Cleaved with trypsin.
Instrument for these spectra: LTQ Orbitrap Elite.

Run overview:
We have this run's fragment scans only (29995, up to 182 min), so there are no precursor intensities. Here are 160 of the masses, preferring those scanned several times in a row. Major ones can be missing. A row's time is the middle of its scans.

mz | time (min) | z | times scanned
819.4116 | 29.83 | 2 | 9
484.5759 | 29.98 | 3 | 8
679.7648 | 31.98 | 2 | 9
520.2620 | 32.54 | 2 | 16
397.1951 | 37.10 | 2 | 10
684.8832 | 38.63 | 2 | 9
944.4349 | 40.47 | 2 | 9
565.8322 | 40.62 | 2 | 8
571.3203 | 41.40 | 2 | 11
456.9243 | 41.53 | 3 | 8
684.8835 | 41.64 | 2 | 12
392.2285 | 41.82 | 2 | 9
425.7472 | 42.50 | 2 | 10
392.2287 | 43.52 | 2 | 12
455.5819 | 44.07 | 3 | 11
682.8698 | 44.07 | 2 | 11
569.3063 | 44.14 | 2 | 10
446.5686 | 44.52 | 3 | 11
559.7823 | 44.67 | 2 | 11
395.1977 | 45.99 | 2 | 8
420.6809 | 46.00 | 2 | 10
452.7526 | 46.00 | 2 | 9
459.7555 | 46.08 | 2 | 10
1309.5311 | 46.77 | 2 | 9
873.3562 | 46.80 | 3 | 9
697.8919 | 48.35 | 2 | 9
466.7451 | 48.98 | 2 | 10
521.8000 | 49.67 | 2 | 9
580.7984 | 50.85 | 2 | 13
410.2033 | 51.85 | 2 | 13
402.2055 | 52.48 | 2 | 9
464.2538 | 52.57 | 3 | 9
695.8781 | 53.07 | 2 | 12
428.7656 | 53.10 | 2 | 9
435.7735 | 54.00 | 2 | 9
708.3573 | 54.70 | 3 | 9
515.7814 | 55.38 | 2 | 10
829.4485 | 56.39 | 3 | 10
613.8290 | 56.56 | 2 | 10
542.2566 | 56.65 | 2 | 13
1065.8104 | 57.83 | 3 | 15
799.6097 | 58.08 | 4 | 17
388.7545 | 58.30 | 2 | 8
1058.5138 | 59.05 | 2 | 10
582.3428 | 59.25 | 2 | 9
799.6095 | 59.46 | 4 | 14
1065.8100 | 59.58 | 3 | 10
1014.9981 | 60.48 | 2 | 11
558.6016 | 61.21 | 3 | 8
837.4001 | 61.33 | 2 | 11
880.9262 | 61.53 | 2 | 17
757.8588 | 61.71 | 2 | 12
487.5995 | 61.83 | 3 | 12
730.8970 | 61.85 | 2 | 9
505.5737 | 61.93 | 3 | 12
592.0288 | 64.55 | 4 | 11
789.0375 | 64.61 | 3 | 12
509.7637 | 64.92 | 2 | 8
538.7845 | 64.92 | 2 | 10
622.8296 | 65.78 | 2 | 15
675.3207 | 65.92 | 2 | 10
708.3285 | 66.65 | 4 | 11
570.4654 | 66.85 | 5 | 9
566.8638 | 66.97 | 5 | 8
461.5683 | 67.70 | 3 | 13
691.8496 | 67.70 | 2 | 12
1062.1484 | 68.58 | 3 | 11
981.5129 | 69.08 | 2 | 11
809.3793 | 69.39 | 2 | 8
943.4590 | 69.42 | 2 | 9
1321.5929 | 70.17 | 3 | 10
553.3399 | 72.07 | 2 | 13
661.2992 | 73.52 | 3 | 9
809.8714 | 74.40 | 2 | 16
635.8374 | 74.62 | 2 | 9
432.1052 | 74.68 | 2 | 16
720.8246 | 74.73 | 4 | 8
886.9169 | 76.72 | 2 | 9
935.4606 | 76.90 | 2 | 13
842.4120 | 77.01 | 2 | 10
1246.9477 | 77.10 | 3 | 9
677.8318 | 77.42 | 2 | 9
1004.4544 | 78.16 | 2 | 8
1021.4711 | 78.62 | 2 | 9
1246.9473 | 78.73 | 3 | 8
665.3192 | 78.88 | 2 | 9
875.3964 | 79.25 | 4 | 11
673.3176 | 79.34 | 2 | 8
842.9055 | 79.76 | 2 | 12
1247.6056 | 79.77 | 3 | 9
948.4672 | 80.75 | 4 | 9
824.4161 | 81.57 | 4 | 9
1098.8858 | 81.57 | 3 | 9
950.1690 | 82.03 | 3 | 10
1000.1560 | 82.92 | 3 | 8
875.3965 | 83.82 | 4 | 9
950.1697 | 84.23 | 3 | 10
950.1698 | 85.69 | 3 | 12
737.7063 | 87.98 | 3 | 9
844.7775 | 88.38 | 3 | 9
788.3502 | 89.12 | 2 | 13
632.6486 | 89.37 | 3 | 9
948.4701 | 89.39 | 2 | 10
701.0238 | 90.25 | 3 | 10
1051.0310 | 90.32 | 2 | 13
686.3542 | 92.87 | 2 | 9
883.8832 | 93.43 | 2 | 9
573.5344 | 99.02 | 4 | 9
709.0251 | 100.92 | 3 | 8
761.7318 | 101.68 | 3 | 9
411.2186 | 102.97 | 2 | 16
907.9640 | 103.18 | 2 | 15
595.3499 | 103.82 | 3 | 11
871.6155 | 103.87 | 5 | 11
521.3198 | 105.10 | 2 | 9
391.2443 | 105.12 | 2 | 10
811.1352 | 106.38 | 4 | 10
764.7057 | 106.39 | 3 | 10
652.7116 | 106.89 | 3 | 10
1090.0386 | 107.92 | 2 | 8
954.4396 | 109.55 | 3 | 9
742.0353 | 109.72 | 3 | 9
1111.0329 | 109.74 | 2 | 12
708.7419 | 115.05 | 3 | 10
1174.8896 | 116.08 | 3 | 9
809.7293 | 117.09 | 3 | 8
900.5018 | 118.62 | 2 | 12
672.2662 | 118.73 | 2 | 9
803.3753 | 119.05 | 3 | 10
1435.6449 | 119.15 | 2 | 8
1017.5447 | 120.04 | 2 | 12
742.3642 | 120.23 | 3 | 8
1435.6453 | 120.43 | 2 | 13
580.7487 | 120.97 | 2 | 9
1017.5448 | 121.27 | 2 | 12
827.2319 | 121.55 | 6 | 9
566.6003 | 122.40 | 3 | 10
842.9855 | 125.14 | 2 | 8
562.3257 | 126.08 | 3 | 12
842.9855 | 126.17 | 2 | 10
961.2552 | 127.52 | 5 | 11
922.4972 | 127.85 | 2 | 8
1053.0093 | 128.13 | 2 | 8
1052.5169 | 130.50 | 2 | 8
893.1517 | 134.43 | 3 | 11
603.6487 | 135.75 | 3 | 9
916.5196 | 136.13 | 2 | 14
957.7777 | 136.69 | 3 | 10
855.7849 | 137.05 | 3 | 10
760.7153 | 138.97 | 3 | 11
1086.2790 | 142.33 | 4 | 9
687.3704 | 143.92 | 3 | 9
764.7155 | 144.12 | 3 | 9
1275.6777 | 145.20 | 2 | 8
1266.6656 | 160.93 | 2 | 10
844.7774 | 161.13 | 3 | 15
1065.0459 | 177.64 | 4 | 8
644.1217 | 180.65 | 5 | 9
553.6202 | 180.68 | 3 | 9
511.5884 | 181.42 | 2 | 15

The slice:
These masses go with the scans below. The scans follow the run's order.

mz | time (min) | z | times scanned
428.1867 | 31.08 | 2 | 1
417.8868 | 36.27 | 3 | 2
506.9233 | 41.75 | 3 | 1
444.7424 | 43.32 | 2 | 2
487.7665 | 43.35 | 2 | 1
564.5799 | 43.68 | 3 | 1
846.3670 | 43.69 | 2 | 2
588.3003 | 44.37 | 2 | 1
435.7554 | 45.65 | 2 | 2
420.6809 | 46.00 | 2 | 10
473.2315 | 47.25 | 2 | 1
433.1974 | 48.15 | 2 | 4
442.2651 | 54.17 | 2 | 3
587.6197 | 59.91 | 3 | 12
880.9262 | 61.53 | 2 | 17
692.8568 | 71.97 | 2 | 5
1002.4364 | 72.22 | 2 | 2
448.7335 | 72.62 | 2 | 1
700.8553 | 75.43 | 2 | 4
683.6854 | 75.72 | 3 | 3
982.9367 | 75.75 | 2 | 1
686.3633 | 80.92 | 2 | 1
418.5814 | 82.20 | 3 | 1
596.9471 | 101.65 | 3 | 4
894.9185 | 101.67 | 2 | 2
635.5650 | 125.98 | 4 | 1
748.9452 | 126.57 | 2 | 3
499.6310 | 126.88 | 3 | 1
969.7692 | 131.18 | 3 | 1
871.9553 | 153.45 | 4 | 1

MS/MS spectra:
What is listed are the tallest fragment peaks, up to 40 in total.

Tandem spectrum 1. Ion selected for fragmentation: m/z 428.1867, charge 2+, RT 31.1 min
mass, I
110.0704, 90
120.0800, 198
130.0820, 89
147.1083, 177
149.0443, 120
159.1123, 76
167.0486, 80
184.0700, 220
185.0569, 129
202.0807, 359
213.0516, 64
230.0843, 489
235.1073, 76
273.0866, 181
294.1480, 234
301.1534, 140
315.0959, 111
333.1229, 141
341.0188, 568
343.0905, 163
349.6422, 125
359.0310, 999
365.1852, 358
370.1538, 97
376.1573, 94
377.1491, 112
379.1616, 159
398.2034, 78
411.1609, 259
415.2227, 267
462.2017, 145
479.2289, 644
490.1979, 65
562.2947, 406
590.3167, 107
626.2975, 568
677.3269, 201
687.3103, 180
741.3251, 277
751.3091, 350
Proposed sequence: NDFNAM[Oxidation]K 99%
Interpreted peaks: 294.15 (y2), 365.19 (y3), 479.23 (y4), 626.30 (y5), 741.33 (y6), 377.15 (b3), 462.20 (y4-NH3), 677.33 (y6-CH4SO), 213.05 (b2-NH3), 202.08 (a2), 333.12 (internal NAM[Oxidation]), 120.08 (immonium F)

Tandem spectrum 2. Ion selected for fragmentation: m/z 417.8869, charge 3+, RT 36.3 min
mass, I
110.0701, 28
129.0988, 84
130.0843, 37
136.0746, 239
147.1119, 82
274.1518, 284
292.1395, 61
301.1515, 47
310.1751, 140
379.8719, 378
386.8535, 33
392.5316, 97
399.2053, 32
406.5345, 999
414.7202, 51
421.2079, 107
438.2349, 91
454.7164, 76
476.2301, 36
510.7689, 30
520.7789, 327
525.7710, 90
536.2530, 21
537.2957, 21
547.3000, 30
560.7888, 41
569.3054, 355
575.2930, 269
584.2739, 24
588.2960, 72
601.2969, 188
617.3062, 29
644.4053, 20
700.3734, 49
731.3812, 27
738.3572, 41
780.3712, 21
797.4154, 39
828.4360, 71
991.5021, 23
Proposed sequence: NPSRPVYQYK 99%
Interpreted peaks: 147.11 (y1), 310.18 (y2), 438.23 (y3), 601.30 (y4), 301.15 (y4++), 700.37 (y5), 797.42 (y6), 520.78 (y8++), 569.31 (y9++), 379.87 (y9+++), 130.08 (y1-NH3), 421.21 (y3-NH3), 584.27 (y4-NH3), 560.79 (y9-NH3++), 399.21 (b7-NH3++), 136.07 (immonium Y)

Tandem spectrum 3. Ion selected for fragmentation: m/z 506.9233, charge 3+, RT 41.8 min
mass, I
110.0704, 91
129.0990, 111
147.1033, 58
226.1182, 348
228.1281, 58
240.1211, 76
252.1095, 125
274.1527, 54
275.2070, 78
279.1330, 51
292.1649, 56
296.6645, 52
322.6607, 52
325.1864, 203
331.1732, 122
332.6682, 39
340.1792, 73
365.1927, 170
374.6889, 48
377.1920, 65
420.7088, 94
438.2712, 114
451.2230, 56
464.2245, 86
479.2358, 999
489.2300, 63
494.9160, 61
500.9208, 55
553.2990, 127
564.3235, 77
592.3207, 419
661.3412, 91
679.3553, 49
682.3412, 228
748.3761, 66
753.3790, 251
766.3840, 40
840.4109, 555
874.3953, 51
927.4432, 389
Proposed sequence: HNINISSAEDYKK 99%
Interpreted peaks: 275.21 (y2), 438.27 (y3), 553.30 (y4), 682.34 (y5), 753.38 (y6), 377.19 (y6++), 840.41 (y7), 420.71 (y7++), 927.44 (y8), 464.22 (y8++), 252.11 (b2), 365.19 (b3), 479.24 (b4), 240.12 (b4++), 592.32 (b5), 296.66 (b5++), 679.36 (b6), 340.18 (b6++), 766.38 (b7), 332.67 (y5-H2O++), 661.34 (b6-H2O), 331.17 (b6-H2O++), 748.38 (b7-H2O), 374.69 (b7-H2O++), 564.32 (a5), 500.92 (p-H2O+++), 292.16 (internal YK), 110.07 (immonium H)

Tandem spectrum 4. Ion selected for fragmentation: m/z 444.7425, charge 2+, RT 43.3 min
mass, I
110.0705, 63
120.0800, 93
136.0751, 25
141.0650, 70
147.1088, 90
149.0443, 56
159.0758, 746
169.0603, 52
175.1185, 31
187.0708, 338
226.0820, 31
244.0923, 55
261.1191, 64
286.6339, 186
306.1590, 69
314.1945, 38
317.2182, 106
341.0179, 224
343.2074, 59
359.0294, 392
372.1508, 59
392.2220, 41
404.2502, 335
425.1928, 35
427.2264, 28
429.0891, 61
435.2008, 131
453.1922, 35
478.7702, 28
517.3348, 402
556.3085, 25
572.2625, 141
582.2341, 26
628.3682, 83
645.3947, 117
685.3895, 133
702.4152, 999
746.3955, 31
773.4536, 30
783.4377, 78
Proposed sequence: DAGQISGLK 99%
Interpreted peaks: 317.22 (y3), 404.25 (y4), 517.33 (y5), 645.39 (y6), 702.42 (y7), 773.45 (y8), 187.07 (b2), 244.09 (b3), 372.15 (b4), 572.26 (b6), 628.37 (y6-NH3), 314.19 (y6-H2O++), 685.39 (y7-NH3), 169.06 (b2-H2O), 226.08 (b3-H2O), 159.08 (a2)

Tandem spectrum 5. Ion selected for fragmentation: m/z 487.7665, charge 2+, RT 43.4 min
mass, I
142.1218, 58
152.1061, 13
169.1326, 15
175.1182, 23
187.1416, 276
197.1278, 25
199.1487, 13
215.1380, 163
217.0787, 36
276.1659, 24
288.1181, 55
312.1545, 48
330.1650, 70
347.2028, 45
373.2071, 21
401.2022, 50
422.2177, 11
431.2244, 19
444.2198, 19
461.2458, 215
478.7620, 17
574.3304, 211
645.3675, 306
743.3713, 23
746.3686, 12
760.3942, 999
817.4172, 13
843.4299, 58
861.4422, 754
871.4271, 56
Proposed sequence: ITDALNATR 99%
Interpreted peaks: 175.12 (y1), 276.17 (y2), 347.20 (y3), 461.25 (y4), 574.33 (y5), 645.37 (y6), 760.39 (y7), 861.44 (y8), 431.22 (y8++), 215.14 (b2), 330.17 (b3), 401.20 (b4), 444.22 (y4-NH3), 743.37 (y7-NH3), 843.43 (y8-H2O), 422.22 (y8-H2O++), 197.13 (b2-H2O), 312.15 (b3-H2O), 187.14 (a2), 373.21 (a4), 478.76 (p-H2O++), 288.12 (internal TDA)

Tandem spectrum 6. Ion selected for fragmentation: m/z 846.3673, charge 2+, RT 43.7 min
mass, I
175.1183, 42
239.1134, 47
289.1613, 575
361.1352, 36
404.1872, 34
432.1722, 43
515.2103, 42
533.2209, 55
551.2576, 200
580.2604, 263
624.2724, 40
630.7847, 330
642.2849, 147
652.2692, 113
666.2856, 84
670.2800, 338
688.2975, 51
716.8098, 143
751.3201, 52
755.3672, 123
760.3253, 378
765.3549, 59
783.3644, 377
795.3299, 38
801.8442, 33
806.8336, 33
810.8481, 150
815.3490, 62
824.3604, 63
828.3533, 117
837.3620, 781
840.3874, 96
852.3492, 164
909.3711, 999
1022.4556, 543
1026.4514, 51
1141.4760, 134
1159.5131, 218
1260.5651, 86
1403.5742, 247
Proposed sequence: ATSGDTHLGGEDFDNR 99%
Interpreted peaks: 175.12 (y1), 289.16 (y2), 404.19 (y3), 551.26 (y4), 666.29 (y5), 795.33 (y6), 852.35 (y7), 909.37 (y8), 1022.46 (y9), 1159.51 (y10), 580.26 (y10++), 1260.57 (y11), 630.78 (y11++), 688.30 (y12++), 716.81 (y13++), 760.33 (y14++), 810.85 (y15++), 432.17 (b5), 533.22 (b6), 670.28 (b7), 783.36 (b8), 840.39 (b9), 1026.45 (b11), 1141.48 (b12), 1403.57 (b14), 751.32 (y14-H2O++), 801.84 (y15-H2O++), 515.21 (b6-H2O), 652.27 (b7-H2O), 765.35 (b8-H2O), 642.28 (a7), 755.37 (a8), 837.36 (p-H2O++), 239.11 (internal TH), 361.14 (internal TSGD)

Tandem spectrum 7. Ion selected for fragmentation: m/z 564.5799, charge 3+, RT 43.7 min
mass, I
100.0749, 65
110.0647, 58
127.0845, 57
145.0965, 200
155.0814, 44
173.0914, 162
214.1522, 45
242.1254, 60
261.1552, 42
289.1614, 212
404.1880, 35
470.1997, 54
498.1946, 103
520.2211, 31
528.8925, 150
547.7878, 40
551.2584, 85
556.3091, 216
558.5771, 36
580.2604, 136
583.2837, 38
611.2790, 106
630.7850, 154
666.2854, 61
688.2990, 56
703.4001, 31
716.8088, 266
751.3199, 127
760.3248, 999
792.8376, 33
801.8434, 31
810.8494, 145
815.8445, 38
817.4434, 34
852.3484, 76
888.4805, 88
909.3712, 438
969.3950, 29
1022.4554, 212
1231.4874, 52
The same neutral mass as scan 6, at another charge and at about the same time. Recurring here: scan 6's y8, y9, y10++, y11++, y12++, y13++, y14++ and y15++.
Proposed sequence: ATSGDTHLGGEDFDNR 99%
Interpreted peaks: 289.16 (y2), 404.19 (y3), 551.26 (y4), 666.29 (y5), 852.35 (y7), 909.37 (y8), 1022.46 (y9), 580.26 (y10++), 630.79 (y11++), 688.30 (y12++), 716.81 (y13++), 760.32 (y14++), 810.85 (y15++), 173.09 (b2), 751.32 (y14-H2O++), 801.84 (y15-H2O++), 155.08 (b2-H2O), 145.10 (a2), 558.58 (p-H2O+++)

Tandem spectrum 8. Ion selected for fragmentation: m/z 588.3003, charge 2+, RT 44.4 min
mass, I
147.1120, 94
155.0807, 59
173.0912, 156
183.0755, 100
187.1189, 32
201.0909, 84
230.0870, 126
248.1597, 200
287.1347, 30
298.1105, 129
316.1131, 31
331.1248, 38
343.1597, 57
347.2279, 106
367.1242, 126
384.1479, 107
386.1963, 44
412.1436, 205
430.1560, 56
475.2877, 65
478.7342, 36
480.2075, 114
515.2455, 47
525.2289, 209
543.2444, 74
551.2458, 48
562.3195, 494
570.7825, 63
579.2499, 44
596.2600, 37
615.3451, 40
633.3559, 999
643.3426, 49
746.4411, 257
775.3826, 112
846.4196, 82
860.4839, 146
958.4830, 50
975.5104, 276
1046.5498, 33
Proposed sequence: EADNLASQVTK 99%
Interpreted peaks: 147.11 (y1), 248.16 (y2), 347.23 (y3), 475.29 (y4), 562.32 (y5), 633.36 (y6), 746.44 (y7), 860.48 (y8), 975.51 (y9), 1046.55 (y10), 316.11 (b3), 430.16 (b4), 543.24 (b5), 615.35 (y6-H2O), 958.48 (y9-NH3), 183.08 (b2-H2O), 412.14 (b4-H2O), 525.23 (b5-H2O), 596.26 (b6-H2O), 173.09 (a2), 515.25 (a5), 287.13 (internal ASQ), 343.16 (internal DNL)

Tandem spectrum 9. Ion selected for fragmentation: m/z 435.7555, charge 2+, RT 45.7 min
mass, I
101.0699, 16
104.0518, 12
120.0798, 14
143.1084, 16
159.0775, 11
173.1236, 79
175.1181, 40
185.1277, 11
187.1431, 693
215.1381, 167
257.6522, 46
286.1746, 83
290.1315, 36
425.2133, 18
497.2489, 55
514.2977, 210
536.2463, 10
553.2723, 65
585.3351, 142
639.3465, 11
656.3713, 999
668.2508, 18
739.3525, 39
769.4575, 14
Proposed sequence: TIAAPIER 99%
Interpreted peaks: 175.12 (y1), 514.30 (y4), 257.65 (y4++), 585.34 (y5), 656.37 (y6), 769.46 (y7), 215.14 (b2), 286.17 (b3), 639.35 (y6-NH3), 187.14 (a2), 185.13 (internal IA)

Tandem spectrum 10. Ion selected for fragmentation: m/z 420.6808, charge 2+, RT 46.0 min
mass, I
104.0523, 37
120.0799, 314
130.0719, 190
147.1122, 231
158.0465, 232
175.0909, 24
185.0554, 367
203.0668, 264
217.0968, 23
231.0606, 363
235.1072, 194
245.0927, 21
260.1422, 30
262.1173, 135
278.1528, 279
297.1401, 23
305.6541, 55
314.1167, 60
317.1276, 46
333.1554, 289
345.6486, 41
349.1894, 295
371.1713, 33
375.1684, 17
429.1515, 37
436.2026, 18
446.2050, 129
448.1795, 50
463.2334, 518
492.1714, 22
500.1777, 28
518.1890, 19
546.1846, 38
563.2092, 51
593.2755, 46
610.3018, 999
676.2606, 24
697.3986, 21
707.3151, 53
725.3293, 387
Proposed sequence: unassigned

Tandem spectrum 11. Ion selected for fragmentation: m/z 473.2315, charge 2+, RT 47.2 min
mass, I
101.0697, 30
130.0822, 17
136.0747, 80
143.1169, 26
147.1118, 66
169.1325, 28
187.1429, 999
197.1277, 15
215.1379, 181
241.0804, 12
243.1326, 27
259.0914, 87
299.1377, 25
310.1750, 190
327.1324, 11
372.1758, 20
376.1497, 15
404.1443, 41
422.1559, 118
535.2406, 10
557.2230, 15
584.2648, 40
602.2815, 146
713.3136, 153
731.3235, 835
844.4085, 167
Proposed sequence: TLEEYYK 99%
Interpreted peaks: 147.11 (y1), 310.18 (y2), 602.28 (y4), 731.32 (y5), 844.41 (y6), 215.14 (b2), 584.26 (y4-H2O), 713.31 (y5-H2O), 197.13 (b2-H2O), 187.14 (a2), 241.08 (internal EE-H2O), 243.13 (internal LE), 259.09 (internal EE), 299.14 (internal YY-CO), 327.13 (internal YY), 372.18 (internal LEE), 404.14 (internal EEY-H2O), 422.16 (internal EEY), 535.24 (internal LEEY), 136.07 (immonium Y)

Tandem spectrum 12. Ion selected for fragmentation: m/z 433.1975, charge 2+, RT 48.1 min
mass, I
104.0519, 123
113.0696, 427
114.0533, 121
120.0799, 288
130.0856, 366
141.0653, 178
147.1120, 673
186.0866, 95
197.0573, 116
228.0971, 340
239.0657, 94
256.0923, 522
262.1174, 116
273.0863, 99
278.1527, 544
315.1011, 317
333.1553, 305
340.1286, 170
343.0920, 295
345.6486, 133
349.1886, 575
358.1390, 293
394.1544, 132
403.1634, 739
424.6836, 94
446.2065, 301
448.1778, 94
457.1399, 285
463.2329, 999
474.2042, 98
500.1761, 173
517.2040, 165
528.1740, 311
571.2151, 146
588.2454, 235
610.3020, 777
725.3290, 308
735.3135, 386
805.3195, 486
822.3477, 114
Proposed sequence: [Delta:H(2)C(2)]-NDFNAMK 85%
Interpreted peaks: 147.11 (y1), 278.15 (y2), 349.19 (y3), 463.23 (y4), 610.30 (y5), 725.33 (y6), 141.07 (b1), 256.09 (b2), 403.16 (b3), 517.20 (b4), 588.25 (b5), 130.09 (y1-NH3), 446.21 (y4-NH3), 239.07 (b2-NH3), 500.18 (b4-NH3), 571.22 (b5-NH3), 113.07 (a1), 228.10 (a2), 424.68 (p-NH3++), 186.09 (internal NA), 262.12 (internal FN), 333.16 (internal FNA), 104.05 (immonium M), 120.08 (immonium F)

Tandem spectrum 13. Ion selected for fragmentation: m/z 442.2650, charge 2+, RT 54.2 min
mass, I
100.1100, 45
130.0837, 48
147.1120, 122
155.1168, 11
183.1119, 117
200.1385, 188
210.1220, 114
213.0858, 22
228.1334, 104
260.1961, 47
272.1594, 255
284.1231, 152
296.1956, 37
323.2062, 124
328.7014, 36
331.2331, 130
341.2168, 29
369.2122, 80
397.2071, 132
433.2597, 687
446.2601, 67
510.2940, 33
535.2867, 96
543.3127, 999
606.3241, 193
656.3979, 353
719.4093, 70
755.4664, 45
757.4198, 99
Proposed sequence: QVIPDAIK 50%; alternatively QVIPDALK 50%
The I/L forms fit the peaks equally well.
Interpreted peaks (best match): 147.11 (y1), 260.20 (y2), 331.23 (y3), 446.26 (y4), 543.31 (y5), 272.16 (y5++), 656.40 (y6), 328.70 (y6++), 755.47 (y7), 228.13 (b2), 341.22 (b3), 130.08 (y1-NH3), 210.12 (b2-H2O), 323.21 (b3-H2O), 535.29 (b5-H2O), 606.32 (b6-H2O), 719.41 (b7-H2O), 200.14 (a2), 433.26 (p-H2O++), 213.09 (internal PD), 284.12 (internal PDA), 397.21 (internal IPDA)

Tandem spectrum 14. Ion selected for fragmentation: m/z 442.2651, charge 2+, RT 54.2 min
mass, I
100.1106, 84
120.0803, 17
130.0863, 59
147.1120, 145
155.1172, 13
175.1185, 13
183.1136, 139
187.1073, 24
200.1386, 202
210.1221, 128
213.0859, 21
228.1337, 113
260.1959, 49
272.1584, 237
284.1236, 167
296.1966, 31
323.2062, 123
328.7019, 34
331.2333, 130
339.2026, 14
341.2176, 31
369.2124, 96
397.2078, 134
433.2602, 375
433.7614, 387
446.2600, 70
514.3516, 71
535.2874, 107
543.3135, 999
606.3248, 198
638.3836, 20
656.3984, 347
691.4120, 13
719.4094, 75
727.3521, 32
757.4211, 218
Proposed sequence: QVIPDAIK 50%; alternatively QVIPDALK 50%
The I/L forms fit the peaks equally well.
Interpreted peaks (best match): 147.11 (y1), 260.20 (y2), 331.23 (y3), 446.26 (y4), 543.31 (y5), 272.16 (y5++), 656.40 (y6), 328.70 (y6++), 228.13 (b2), 341.22 (b3), 130.09 (y1-NH3), 638.38 (y6-H2O), 210.12 (b2-H2O), 323.21 (b3-H2O), 535.29 (b5-H2O), 606.32 (b6-H2O), 719.41 (b7-H2O), 200.14 (a2), 433.26 (p-H2O++), 213.09 (internal PD), 284.12 (internal PDA), 397.21 (internal IPDA), 433.76 (p-H2O++ isotope)

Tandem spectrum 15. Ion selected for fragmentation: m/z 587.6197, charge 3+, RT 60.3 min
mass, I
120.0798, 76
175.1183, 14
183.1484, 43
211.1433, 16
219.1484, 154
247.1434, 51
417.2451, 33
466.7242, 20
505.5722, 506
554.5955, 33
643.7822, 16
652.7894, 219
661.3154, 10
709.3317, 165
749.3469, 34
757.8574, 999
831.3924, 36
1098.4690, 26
Proposed sequence: VFPIEQDRDEDLER 95%
Interpreted peaks: 175.12 (y1), 417.25 (y3), 661.32 (y5), 466.72 (y7++), 652.79 (y10++), 709.33 (y11++), 757.86 (y12++), 505.57 (y12+++), 831.39 (y13++), 554.60 (y13+++), 247.14 (b2), 643.78 (y10-H2O++), 749.35 (y12-NH3++), 219.15 (a2), 183.15 (internal PI-CO), 211.14 (internal PI), 120.08 (immonium F)

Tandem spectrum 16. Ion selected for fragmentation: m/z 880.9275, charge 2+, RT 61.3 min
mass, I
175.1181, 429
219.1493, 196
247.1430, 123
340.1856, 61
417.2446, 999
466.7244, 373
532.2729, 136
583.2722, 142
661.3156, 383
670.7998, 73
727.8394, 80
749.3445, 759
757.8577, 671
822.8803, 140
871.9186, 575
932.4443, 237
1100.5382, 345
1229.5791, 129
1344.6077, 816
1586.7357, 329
Same neutral mass as scan 15, at another charge. Shared peaks include scan 15's b2, y1, y3, y5, y7++ and y12++.
Proposed sequence: VFPIEQDRDEDLER 90%
Interpreted peaks: 175.12 (y1), 417.24 (y3), 532.27 (y4), 661.32 (y5), 932.44 (y7), 466.72 (y7++), 757.86 (y12++), 247.14 (b2), 1100.54 (b9), 1229.58 (b10), 1344.61 (b11), 1586.74 (b13), 749.34 (y12-NH3++), 822.88 (y13-NH3++), 219.15 (a2), 871.92 (p-H2O++), 340.19 (internal PIE), 583.27 (internal PIEQD)

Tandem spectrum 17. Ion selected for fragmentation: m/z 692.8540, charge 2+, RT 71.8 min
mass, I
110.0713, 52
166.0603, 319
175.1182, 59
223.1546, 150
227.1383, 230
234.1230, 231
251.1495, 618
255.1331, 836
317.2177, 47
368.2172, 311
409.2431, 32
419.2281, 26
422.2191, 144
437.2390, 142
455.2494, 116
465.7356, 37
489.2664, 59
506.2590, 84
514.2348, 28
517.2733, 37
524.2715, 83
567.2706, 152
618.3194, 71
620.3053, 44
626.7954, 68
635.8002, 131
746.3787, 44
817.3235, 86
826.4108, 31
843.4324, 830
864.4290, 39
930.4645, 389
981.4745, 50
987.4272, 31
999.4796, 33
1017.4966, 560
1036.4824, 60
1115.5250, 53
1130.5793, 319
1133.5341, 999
Proposed sequence: [Delta:H(2)C(2)]-LDLSSPQTNLDR 85%
Interpreted peaks: 175.12 (y1), 517.27 (y4), 618.32 (y5), 746.38 (y6), 843.43 (y7), 422.22 (y7++), 930.46 (y8), 465.74 (y8++), 1017.50 (y9), 1130.58 (y10), 255.13 (b2), 368.22 (b3), 455.25 (b4), 826.41 (y7-NH3), 999.48 (y9-H2O), 437.24 (b4-H2O), 524.27 (b5-H2O), 227.14 (a2)

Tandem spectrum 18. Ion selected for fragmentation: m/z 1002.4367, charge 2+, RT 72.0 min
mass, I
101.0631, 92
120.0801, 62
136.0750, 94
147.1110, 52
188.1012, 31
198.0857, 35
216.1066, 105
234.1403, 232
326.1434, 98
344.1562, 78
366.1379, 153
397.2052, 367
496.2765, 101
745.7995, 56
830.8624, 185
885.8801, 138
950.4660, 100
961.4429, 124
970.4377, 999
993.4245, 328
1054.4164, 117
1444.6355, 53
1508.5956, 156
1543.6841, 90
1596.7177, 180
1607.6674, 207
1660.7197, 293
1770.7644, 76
Proposed sequence: NTQPIM[Oxidation]DTDGSYFVYSK, carrying a sodium ion in place of a proton (+21.982 Da) at an undetermined site 40%
Interpreted peaks: 147.11 (y1), 234.14 (y2), 397.21 (y3), 496.28 (y4), 950.47 (y8), 1660.72 (y14), 830.86 (y14++), 344.16 (b3), 1054.42 (b9), 1508.60 (b13), 1607.67 (b14), 1596.72 (y14-CH4SO), 885.88 (y15-H2O++), 198.09 (b2-H2O), 326.14 (b3-H2O), 188.10 (a2), 970.44 (p-CH4SO++), 993.42 (p-H2O++), 120.08 (immonium F), 136.08 (immonium Y)

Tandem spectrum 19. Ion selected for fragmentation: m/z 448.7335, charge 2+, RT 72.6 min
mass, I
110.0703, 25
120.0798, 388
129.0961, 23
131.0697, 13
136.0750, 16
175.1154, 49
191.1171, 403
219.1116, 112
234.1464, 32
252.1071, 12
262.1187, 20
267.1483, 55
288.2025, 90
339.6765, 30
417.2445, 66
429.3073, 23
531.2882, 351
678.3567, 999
Proposed sequence: AFFNELR 98%
Interpreted peaks: 288.20 (y2), 417.24 (y3), 531.29 (y4), 678.36 (y5), 339.68 (y5++), 219.11 (b2), 191.12 (a2), 262.12 (internal FN), 120.08 (immonium F)

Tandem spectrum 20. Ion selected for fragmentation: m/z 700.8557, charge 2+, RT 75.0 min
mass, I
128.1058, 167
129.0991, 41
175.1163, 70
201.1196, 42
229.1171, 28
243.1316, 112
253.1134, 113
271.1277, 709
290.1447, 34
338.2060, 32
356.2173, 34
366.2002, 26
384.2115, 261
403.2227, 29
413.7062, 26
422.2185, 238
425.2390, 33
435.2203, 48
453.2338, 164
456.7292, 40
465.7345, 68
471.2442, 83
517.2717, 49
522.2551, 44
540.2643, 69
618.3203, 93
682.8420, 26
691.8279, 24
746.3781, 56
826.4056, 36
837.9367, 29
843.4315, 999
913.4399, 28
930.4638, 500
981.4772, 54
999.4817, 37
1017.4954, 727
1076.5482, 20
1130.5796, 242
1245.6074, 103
Relative to scan 17, the neutral mass is about 16.00 Da heavier. Recurring here: scan 17's y5, y6, y7, y7++, y8, y8++, y9 and y10. Shifted by that mass: scan 17's b3 to 384.21, b4 to 471.24.
Proposed sequence: [Acetyl]-LDLSSPQTNLDR 85%
Interpreted peaks: 175.12 (y1), 290.14 (y2), 517.27 (y4), 618.32 (y5), 746.38 (y6), 843.43 (y7), 422.22 (y7++), 930.46 (y8), 465.73 (y8++), 1017.50 (y9), 1130.58 (y10), 1245.61 (y11), 271.13 (b2), 384.21 (b3), 471.24 (b4), 826.41 (y7-NH3), 413.71 (y7-NH3++), 913.44 (y8-NH3), 456.73 (y8-H2O++), 999.48 (y9-H2O), 366.20 (b3-H2O), 453.23 (b4-H2O), 540.26 (b5-H2O), 128.11 (a1), 243.13 (a2), 356.22 (a3), 229.12 (internal DL)

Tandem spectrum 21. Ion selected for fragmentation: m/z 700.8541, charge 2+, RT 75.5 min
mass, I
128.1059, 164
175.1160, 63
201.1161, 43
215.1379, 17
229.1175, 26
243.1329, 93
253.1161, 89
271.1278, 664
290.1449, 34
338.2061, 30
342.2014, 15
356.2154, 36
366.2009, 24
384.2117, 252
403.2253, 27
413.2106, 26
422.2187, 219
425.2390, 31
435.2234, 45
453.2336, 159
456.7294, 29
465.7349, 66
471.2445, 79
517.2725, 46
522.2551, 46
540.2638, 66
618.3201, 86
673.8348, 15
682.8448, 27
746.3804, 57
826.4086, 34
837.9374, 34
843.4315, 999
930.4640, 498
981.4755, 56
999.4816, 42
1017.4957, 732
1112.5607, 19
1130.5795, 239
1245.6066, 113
Same precursor as scan 20 and at about the same time. Recurring here: scan 20's y6, y7, y7++, y8, y8++, y9, y10 and y11.
Proposed sequence: [Acetyl]-LDLSSPQTNLDR 85%
Interpreted peaks: 175.12 (y1), 290.14 (y2), 403.23 (y3), 517.27 (y4), 618.32 (y5), 746.38 (y6), 843.43 (y7), 422.22 (y7++), 930.46 (y8), 465.73 (y8++), 1017.50 (y9), 1130.58 (y10), 1245.61 (y11), 271.13 (b2), 384.21 (b3), 471.24 (b4), 826.41 (y7-NH3), 413.21 (y7-H2O++), 456.73 (y8-H2O++), 999.48 (y9-H2O), 1112.56 (y10-H2O), 253.12 (b2-H2O), 366.20 (b3-H2O), 453.23 (b4-H2O), 540.26 (b5-H2O), 128.11 (a1), 243.13 (a2), 356.22 (a3), 229.12 (internal DL)

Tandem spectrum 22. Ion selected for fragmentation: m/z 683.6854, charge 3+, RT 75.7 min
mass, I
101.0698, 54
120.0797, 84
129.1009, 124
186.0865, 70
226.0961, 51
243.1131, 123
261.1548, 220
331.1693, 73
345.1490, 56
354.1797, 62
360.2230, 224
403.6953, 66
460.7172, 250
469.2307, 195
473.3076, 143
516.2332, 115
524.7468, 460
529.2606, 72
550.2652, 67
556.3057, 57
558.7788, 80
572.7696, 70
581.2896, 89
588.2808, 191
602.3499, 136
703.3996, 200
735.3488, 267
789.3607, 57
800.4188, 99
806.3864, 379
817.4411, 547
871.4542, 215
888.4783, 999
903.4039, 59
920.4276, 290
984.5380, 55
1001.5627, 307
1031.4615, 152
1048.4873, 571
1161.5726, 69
Proposed sequence: KMAQEFANQLANTEIVNK 99%
Interpreted peaks: 261.15 (y2), 360.22 (y3), 473.31 (y4), 602.35 (y5), 703.40 (y6), 817.44 (y7), 888.48 (y8), 1001.56 (y9), 588.28 (b5), 735.35 (b6), 806.39 (b7), 403.70 (b7++), 920.43 (b8), 460.72 (b8++), 1048.49 (b9), 524.75 (b9++), 1161.57 (b10), 581.29 (b10++), 129.10 (y1-H2O), 800.42 (y7-NH3), 871.45 (y8-NH3), 984.54 (y9-NH3), 556.31 (y10-H2O++), 243.11 (b2-NH3), 789.36 (b7-NH3), 903.40 (b8-NH3), 1031.46 (b9-NH3), 516.23 (b9-NH3++), 186.09 (internal AN), 101.07 (immonium Q), 120.08 (immonium F)

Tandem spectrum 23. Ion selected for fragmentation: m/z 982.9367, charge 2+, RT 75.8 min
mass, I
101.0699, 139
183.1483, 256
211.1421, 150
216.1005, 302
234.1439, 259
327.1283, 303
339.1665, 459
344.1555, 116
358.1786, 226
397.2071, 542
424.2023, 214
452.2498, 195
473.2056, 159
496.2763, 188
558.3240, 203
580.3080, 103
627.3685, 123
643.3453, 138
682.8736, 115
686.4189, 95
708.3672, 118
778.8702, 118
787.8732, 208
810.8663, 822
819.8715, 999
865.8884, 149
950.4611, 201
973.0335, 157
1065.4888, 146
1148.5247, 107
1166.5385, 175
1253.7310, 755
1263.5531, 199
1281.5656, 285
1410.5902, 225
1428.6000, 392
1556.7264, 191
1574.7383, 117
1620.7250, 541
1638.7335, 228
Proposed sequence: NTQ[Ammonia-loss]PIM[Oxidation]DTDGSYFVYSK 65%; alternatively N[Ammonia-loss]TQPIM[Oxidation]DTDGSYFVYSK 10%
The fragments leave the site open.
Interpreted peaks (best match): 234.14 (y2), 397.21 (y3), 496.28 (y4), 643.35 (y5), 950.46 (y8), 1065.49 (y9), 1166.54 (y10), 1281.57 (y11), 1428.60 (y12), 1638.73 (y14), 819.87 (y14++), 216.10 (b2), 327.13 (b3), 1148.52 (y10-H2O), 1263.55 (y11-H2O), 1410.59 (y12-H2O), 1574.74 (y14-CH4SO), 1620.73 (y14-H2O), 787.87 (y14-CH4SO++), 810.87 (y14-H2O++), 183.15 (internal PI-CO), 211.14 (internal PI), 358.18 (internal PIM[Oxidation]), 473.21 (internal PIM[Oxidation]D)

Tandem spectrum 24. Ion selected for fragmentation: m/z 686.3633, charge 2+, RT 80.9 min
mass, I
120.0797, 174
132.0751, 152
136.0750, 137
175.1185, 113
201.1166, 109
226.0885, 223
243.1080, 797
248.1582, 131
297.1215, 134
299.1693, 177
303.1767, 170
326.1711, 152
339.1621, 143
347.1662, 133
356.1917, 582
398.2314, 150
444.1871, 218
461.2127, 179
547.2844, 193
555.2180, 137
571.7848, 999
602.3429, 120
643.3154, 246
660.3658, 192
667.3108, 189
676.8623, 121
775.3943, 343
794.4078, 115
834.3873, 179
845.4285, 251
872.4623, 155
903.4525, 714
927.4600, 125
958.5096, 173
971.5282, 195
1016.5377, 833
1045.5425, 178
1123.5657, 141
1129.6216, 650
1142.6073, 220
Proposed sequence: IDPSLNEAVWAR selected as M+1 85%
Interpreted peaks: 175.12 (y1), 602.34 (y5), 845.43 (y7), 958.51 (y8), 1045.54 (y9), 1142.61 (y10), 326.17 (b3), 676.86 (p-H2O++)

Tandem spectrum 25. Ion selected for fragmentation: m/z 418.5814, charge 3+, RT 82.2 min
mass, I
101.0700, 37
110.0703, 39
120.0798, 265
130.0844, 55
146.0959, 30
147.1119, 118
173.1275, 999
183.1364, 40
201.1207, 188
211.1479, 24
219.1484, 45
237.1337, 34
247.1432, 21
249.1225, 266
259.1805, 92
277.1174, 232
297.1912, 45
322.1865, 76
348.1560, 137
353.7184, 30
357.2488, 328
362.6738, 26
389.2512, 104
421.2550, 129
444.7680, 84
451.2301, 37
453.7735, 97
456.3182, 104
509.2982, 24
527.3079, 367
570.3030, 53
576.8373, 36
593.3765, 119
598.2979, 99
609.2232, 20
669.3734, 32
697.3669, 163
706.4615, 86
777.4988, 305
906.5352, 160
Proposed sequence: TVFEALHVPIK 99%
Interpreted peaks: 147.11 (y1), 357.25 (y3), 456.32 (y4), 593.38 (y5), 297.19 (y5++), 706.46 (y6), 777.50 (y7), 389.25 (y7++), 906.54 (y8), 453.77 (y8++), 527.31 (y9++), 576.84 (y10++), 201.12 (b2), 130.08 (y1-NH3), 444.77 (y8-H2O++), 173.13 (a2), 219.15 (internal VF-CO), 237.13 (internal HV), 247.14 (internal VF), 249.12 (internal FE-CO), 277.12 (internal FE), 322.19 (internal ALH), 348.16 (internal FEA), 421.26 (internal ALHV), 451.23 (internal EALH), 110.07 (immonium H), 120.08 (immonium F)

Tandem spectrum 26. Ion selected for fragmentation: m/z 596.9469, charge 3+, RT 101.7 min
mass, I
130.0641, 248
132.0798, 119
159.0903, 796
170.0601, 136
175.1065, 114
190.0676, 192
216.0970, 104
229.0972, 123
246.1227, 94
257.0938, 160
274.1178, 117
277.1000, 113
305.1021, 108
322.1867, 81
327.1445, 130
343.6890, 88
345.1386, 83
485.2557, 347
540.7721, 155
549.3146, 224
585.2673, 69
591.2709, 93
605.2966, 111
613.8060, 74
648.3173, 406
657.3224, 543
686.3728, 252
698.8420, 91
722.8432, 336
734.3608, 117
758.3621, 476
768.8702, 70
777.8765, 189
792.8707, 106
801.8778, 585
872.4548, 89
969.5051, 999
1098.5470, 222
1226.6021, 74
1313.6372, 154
Proposed sequence: WSAMSQEPWHNIFR 99%
Interpreted peaks: 322.19 (y2), 549.31 (y4), 686.37 (y5), 343.69 (y5++), 872.45 (y6), 969.51 (y7), 485.26 (y7++), 1098.55 (y8), 1226.60 (y9), 613.81 (y9++), 1313.64 (y10), 657.32 (y10++), 722.84 (y11++), 758.36 (y12++), 801.88 (y13++), 274.12 (b2), 540.77 (y8-H2O++), 605.30 (y9-NH3++), 648.32 (y10-H2O++), 792.87 (y13-H2O++), 327.14 (b3-H2O), 246.12 (a2), 591.27 (p-NH3+++), 216.10 (internal SQ), 345.14 (internal SQE), 159.09 (immonium W)

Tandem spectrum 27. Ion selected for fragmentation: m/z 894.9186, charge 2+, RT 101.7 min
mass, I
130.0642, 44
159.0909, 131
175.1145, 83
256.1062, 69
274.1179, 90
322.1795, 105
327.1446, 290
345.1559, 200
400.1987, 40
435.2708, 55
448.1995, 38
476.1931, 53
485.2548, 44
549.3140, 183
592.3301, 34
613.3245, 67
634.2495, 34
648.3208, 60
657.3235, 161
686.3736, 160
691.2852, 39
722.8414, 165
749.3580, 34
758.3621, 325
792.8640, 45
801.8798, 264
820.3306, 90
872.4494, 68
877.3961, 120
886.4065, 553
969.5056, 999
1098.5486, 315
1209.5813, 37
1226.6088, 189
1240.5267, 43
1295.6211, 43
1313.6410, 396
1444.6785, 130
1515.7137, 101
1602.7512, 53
Same neutral mass as scan 26, in a different charge state and at about the same time. Shared peaks include that scan's y7++, y8, y9, y10, y10++, y11++, y12++ and y13++.
Proposed sequence: WSAMSQEPWHNIFR 99%
Interpreted peaks: 435.27 (y3), 549.31 (y4), 686.37 (y5), 872.45 (y6), 969.51 (y7), 485.25 (y7++), 1098.55 (y8), 1226.61 (y9), 1313.64 (y10), 657.32 (y10++), 1444.68 (y11), 722.84 (y11++), 1515.71 (y12), 758.36 (y12++), 1602.75 (y13), 801.88 (y13++), 274.12 (b2), 345.16 (b3), 476.19 (b4), 691.29 (b6), 820.33 (b7), 1240.53 (b10), 1209.58 (y9-NH3), 1295.62 (y10-H2O), 648.32 (y10-H2O++), 749.36 (y12-H2O++), 792.86 (y13-H2O++), 256.11 (b2-H2O), 327.14 (b3-H2O), 448.20 (a4), 886.41 (p-NH3++), 159.09 (immonium W)

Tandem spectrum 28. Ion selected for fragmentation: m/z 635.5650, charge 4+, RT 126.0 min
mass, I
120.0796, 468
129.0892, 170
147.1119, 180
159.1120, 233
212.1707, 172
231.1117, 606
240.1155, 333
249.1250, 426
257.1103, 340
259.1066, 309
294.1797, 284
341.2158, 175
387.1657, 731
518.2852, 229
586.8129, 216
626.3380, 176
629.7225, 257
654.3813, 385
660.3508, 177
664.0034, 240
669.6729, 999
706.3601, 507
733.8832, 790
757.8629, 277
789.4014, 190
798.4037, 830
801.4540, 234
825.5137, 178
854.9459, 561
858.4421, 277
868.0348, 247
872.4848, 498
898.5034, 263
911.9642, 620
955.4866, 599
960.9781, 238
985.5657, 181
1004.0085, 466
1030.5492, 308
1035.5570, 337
Proposed sequence: EFQQPSNLEFFHHYLTNIFK 99%
Interpreted peaks: 147.11 (y1), 294.18 (y2), 898.50 (y7), 1035.56 (y8), 518.29 (y8++), 586.81 (y9++), 660.35 (y10++), 733.88 (y11++), 798.40 (y12++), 854.95 (y13++), 911.96 (y14++), 955.49 (y15++), 1004.01 (y16++), 669.67 (y16+++), 789.40 (y12-H2O++), 259.11 (b2-H2O), 387.17 (b3-H2O), 249.13 (a2), 120.08 (immonium F)

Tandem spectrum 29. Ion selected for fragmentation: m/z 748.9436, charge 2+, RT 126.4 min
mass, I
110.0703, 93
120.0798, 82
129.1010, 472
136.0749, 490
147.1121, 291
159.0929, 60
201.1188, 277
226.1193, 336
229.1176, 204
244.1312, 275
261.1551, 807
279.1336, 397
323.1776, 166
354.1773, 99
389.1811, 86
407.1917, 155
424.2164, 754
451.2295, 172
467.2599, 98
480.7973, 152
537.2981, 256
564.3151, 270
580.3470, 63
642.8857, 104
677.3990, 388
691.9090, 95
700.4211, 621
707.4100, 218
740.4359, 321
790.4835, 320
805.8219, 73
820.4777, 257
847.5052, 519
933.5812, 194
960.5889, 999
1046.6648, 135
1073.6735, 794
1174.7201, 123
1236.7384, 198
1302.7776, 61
Proposed sequence: PPQQLILGIIYNK 99%
Interpreted peaks: 147.11 (y1), 261.16 (y2), 424.22 (y3), 537.30 (y4), 707.41 (y6), 933.58 (y8), 1046.66 (y9), 1174.72 (y10), 1302.78 (y11), 700.42 (y12++), 451.23 (b4), 564.32 (b5), 677.40 (b6), 790.48 (b7), 847.51 (b8), 960.59 (b9), 1073.67 (b10), 1236.74 (b11), 129.10 (y1-H2O), 244.13 (y2-NH3), 407.19 (y3-NH3), 691.91 (y12-NH3++), 740.44 (p-NH3++), 226.12 (internal PQ), 354.18 (internal PQQ), 467.26 (internal PQQL), 580.35 (internal PQQLI), 136.07 (immonium Y)

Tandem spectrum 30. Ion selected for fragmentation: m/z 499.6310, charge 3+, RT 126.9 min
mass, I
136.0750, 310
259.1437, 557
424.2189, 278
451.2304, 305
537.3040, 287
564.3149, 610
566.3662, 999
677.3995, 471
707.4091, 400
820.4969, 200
The same neutral mass as scan 29, at another charge. Recurring here: that scan's b4, b5, b6, y3, y4 and y6.
Proposed sequence: PPQQLILGIIYNK 99%
Interpreted peaks: 424.22 (y3), 537.30 (y4), 707.41 (y6), 820.50 (y7), 451.23 (b4), 564.31 (b5), 677.40 (b6), 136.08 (immonium Y)

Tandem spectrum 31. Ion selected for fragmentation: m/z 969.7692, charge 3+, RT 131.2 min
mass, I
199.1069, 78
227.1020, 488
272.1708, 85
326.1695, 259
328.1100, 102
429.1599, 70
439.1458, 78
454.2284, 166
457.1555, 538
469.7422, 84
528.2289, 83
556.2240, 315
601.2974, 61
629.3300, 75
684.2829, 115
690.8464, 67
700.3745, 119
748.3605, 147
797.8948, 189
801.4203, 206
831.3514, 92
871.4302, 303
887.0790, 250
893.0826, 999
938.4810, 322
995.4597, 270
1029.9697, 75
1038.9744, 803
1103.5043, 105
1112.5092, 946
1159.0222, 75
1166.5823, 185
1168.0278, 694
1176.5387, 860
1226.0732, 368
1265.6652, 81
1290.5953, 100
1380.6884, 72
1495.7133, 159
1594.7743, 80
Proposed sequence: GDTRSFSANVM[Oxidation]EESDVC[Methylthio]TVPGGLAKM[Oxidation]K 35%
Interpreted peaks: 1166.58 (y11), 1265.67 (y12), 1380.69 (y13), 690.85 (y13++)

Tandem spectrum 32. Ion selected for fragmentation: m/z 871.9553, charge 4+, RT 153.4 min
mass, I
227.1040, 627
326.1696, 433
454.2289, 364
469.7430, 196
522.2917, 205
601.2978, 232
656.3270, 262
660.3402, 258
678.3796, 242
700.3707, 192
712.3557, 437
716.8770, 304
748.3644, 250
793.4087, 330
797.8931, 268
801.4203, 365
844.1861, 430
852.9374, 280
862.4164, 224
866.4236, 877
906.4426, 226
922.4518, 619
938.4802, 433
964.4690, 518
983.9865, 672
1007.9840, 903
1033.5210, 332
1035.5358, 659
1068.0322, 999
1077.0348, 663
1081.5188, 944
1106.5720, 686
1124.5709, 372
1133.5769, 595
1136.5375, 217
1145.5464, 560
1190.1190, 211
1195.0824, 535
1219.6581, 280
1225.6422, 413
Proposed sequence: AKHEEHVLIFDLGGGTFDVSLLAIEDGVFEVK 90%
Interpreted peaks: 522.29 (y4), 678.38 (y6), 793.41 (y7), 922.45 (y8), 1035.54 (y9), 1106.57 (y10), 1219.66 (y11), 660.34 (b11++), 716.88 (b12++), 852.94 (b16++), 983.99 (b18++), 656.33 (b18+++), 1033.52 (b19++), 1077.03 (b20++), 1133.58 (b21++), 1190.12 (b22++), 1225.64 (b23++), 1068.03 (b20-H2O++), 1124.57 (b21-H2O++)

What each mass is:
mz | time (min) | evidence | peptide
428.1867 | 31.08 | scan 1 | NDFNAM[Oxidation]K
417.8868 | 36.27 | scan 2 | NPSRPVYQYK
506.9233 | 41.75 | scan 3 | HNINISSAEDYKK
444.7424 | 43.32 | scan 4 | DAGQISGLK
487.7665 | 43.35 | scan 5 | ITDALNATR
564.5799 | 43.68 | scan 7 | ATSGDTHLGGEDFDNR
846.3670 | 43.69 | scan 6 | ATSGDTHLGGEDFDNR
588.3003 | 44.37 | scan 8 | EADNLASQVTK
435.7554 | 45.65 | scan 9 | TIAAPIER
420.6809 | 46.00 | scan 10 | unknown
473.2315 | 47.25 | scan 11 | TLEEYYK
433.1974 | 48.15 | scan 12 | [Delta:H(2)C(2)]-NDFNAMK
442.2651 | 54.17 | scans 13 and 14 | QVIPDAIK (I or L uncertain)
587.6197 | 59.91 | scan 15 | VFPIEQDRDEDLER
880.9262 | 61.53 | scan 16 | VFPIEQDRDEDLER
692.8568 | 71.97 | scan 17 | [Delta:H(2)C(2)]-LDLSSPQTNLDR
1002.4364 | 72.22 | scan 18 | NTQPIM[Oxidation]DTDGSYFVYSK and a sodium ion in place of a proton (+21.982 Da), position not fixed by the fragments (only a guess)
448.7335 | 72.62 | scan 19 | AFFNELR
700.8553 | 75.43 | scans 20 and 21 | [Acetyl]-LDLSSPQTNLDR
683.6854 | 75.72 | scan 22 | KMAQEFANQLANTEIVNK
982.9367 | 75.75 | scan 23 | NTQ[Ammonia-loss]PIM[Oxidation]DTDGSYFVYSK (uncertain)
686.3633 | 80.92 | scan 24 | IDPSLNEAVWAR selected as M+1
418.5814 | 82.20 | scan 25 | TVFEALHVPIK
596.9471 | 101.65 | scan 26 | WSAMSQEPWHNIFR
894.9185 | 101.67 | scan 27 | WSAMSQEPWHNIFR
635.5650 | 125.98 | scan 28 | EFQQPSNLEFFHHYLTNIFK
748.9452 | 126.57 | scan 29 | PPQQLILGIIYNK
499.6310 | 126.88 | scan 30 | PPQQLILGIIYNK
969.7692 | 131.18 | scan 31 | GDTRSFSANVM[Oxidation]EESDVC[Methylthio]TVPGGLAKM[Oxidation]K (only a guess)
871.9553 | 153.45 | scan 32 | AKHEEHVLIFDLGGGTFDVSLLAIEDGVFEVK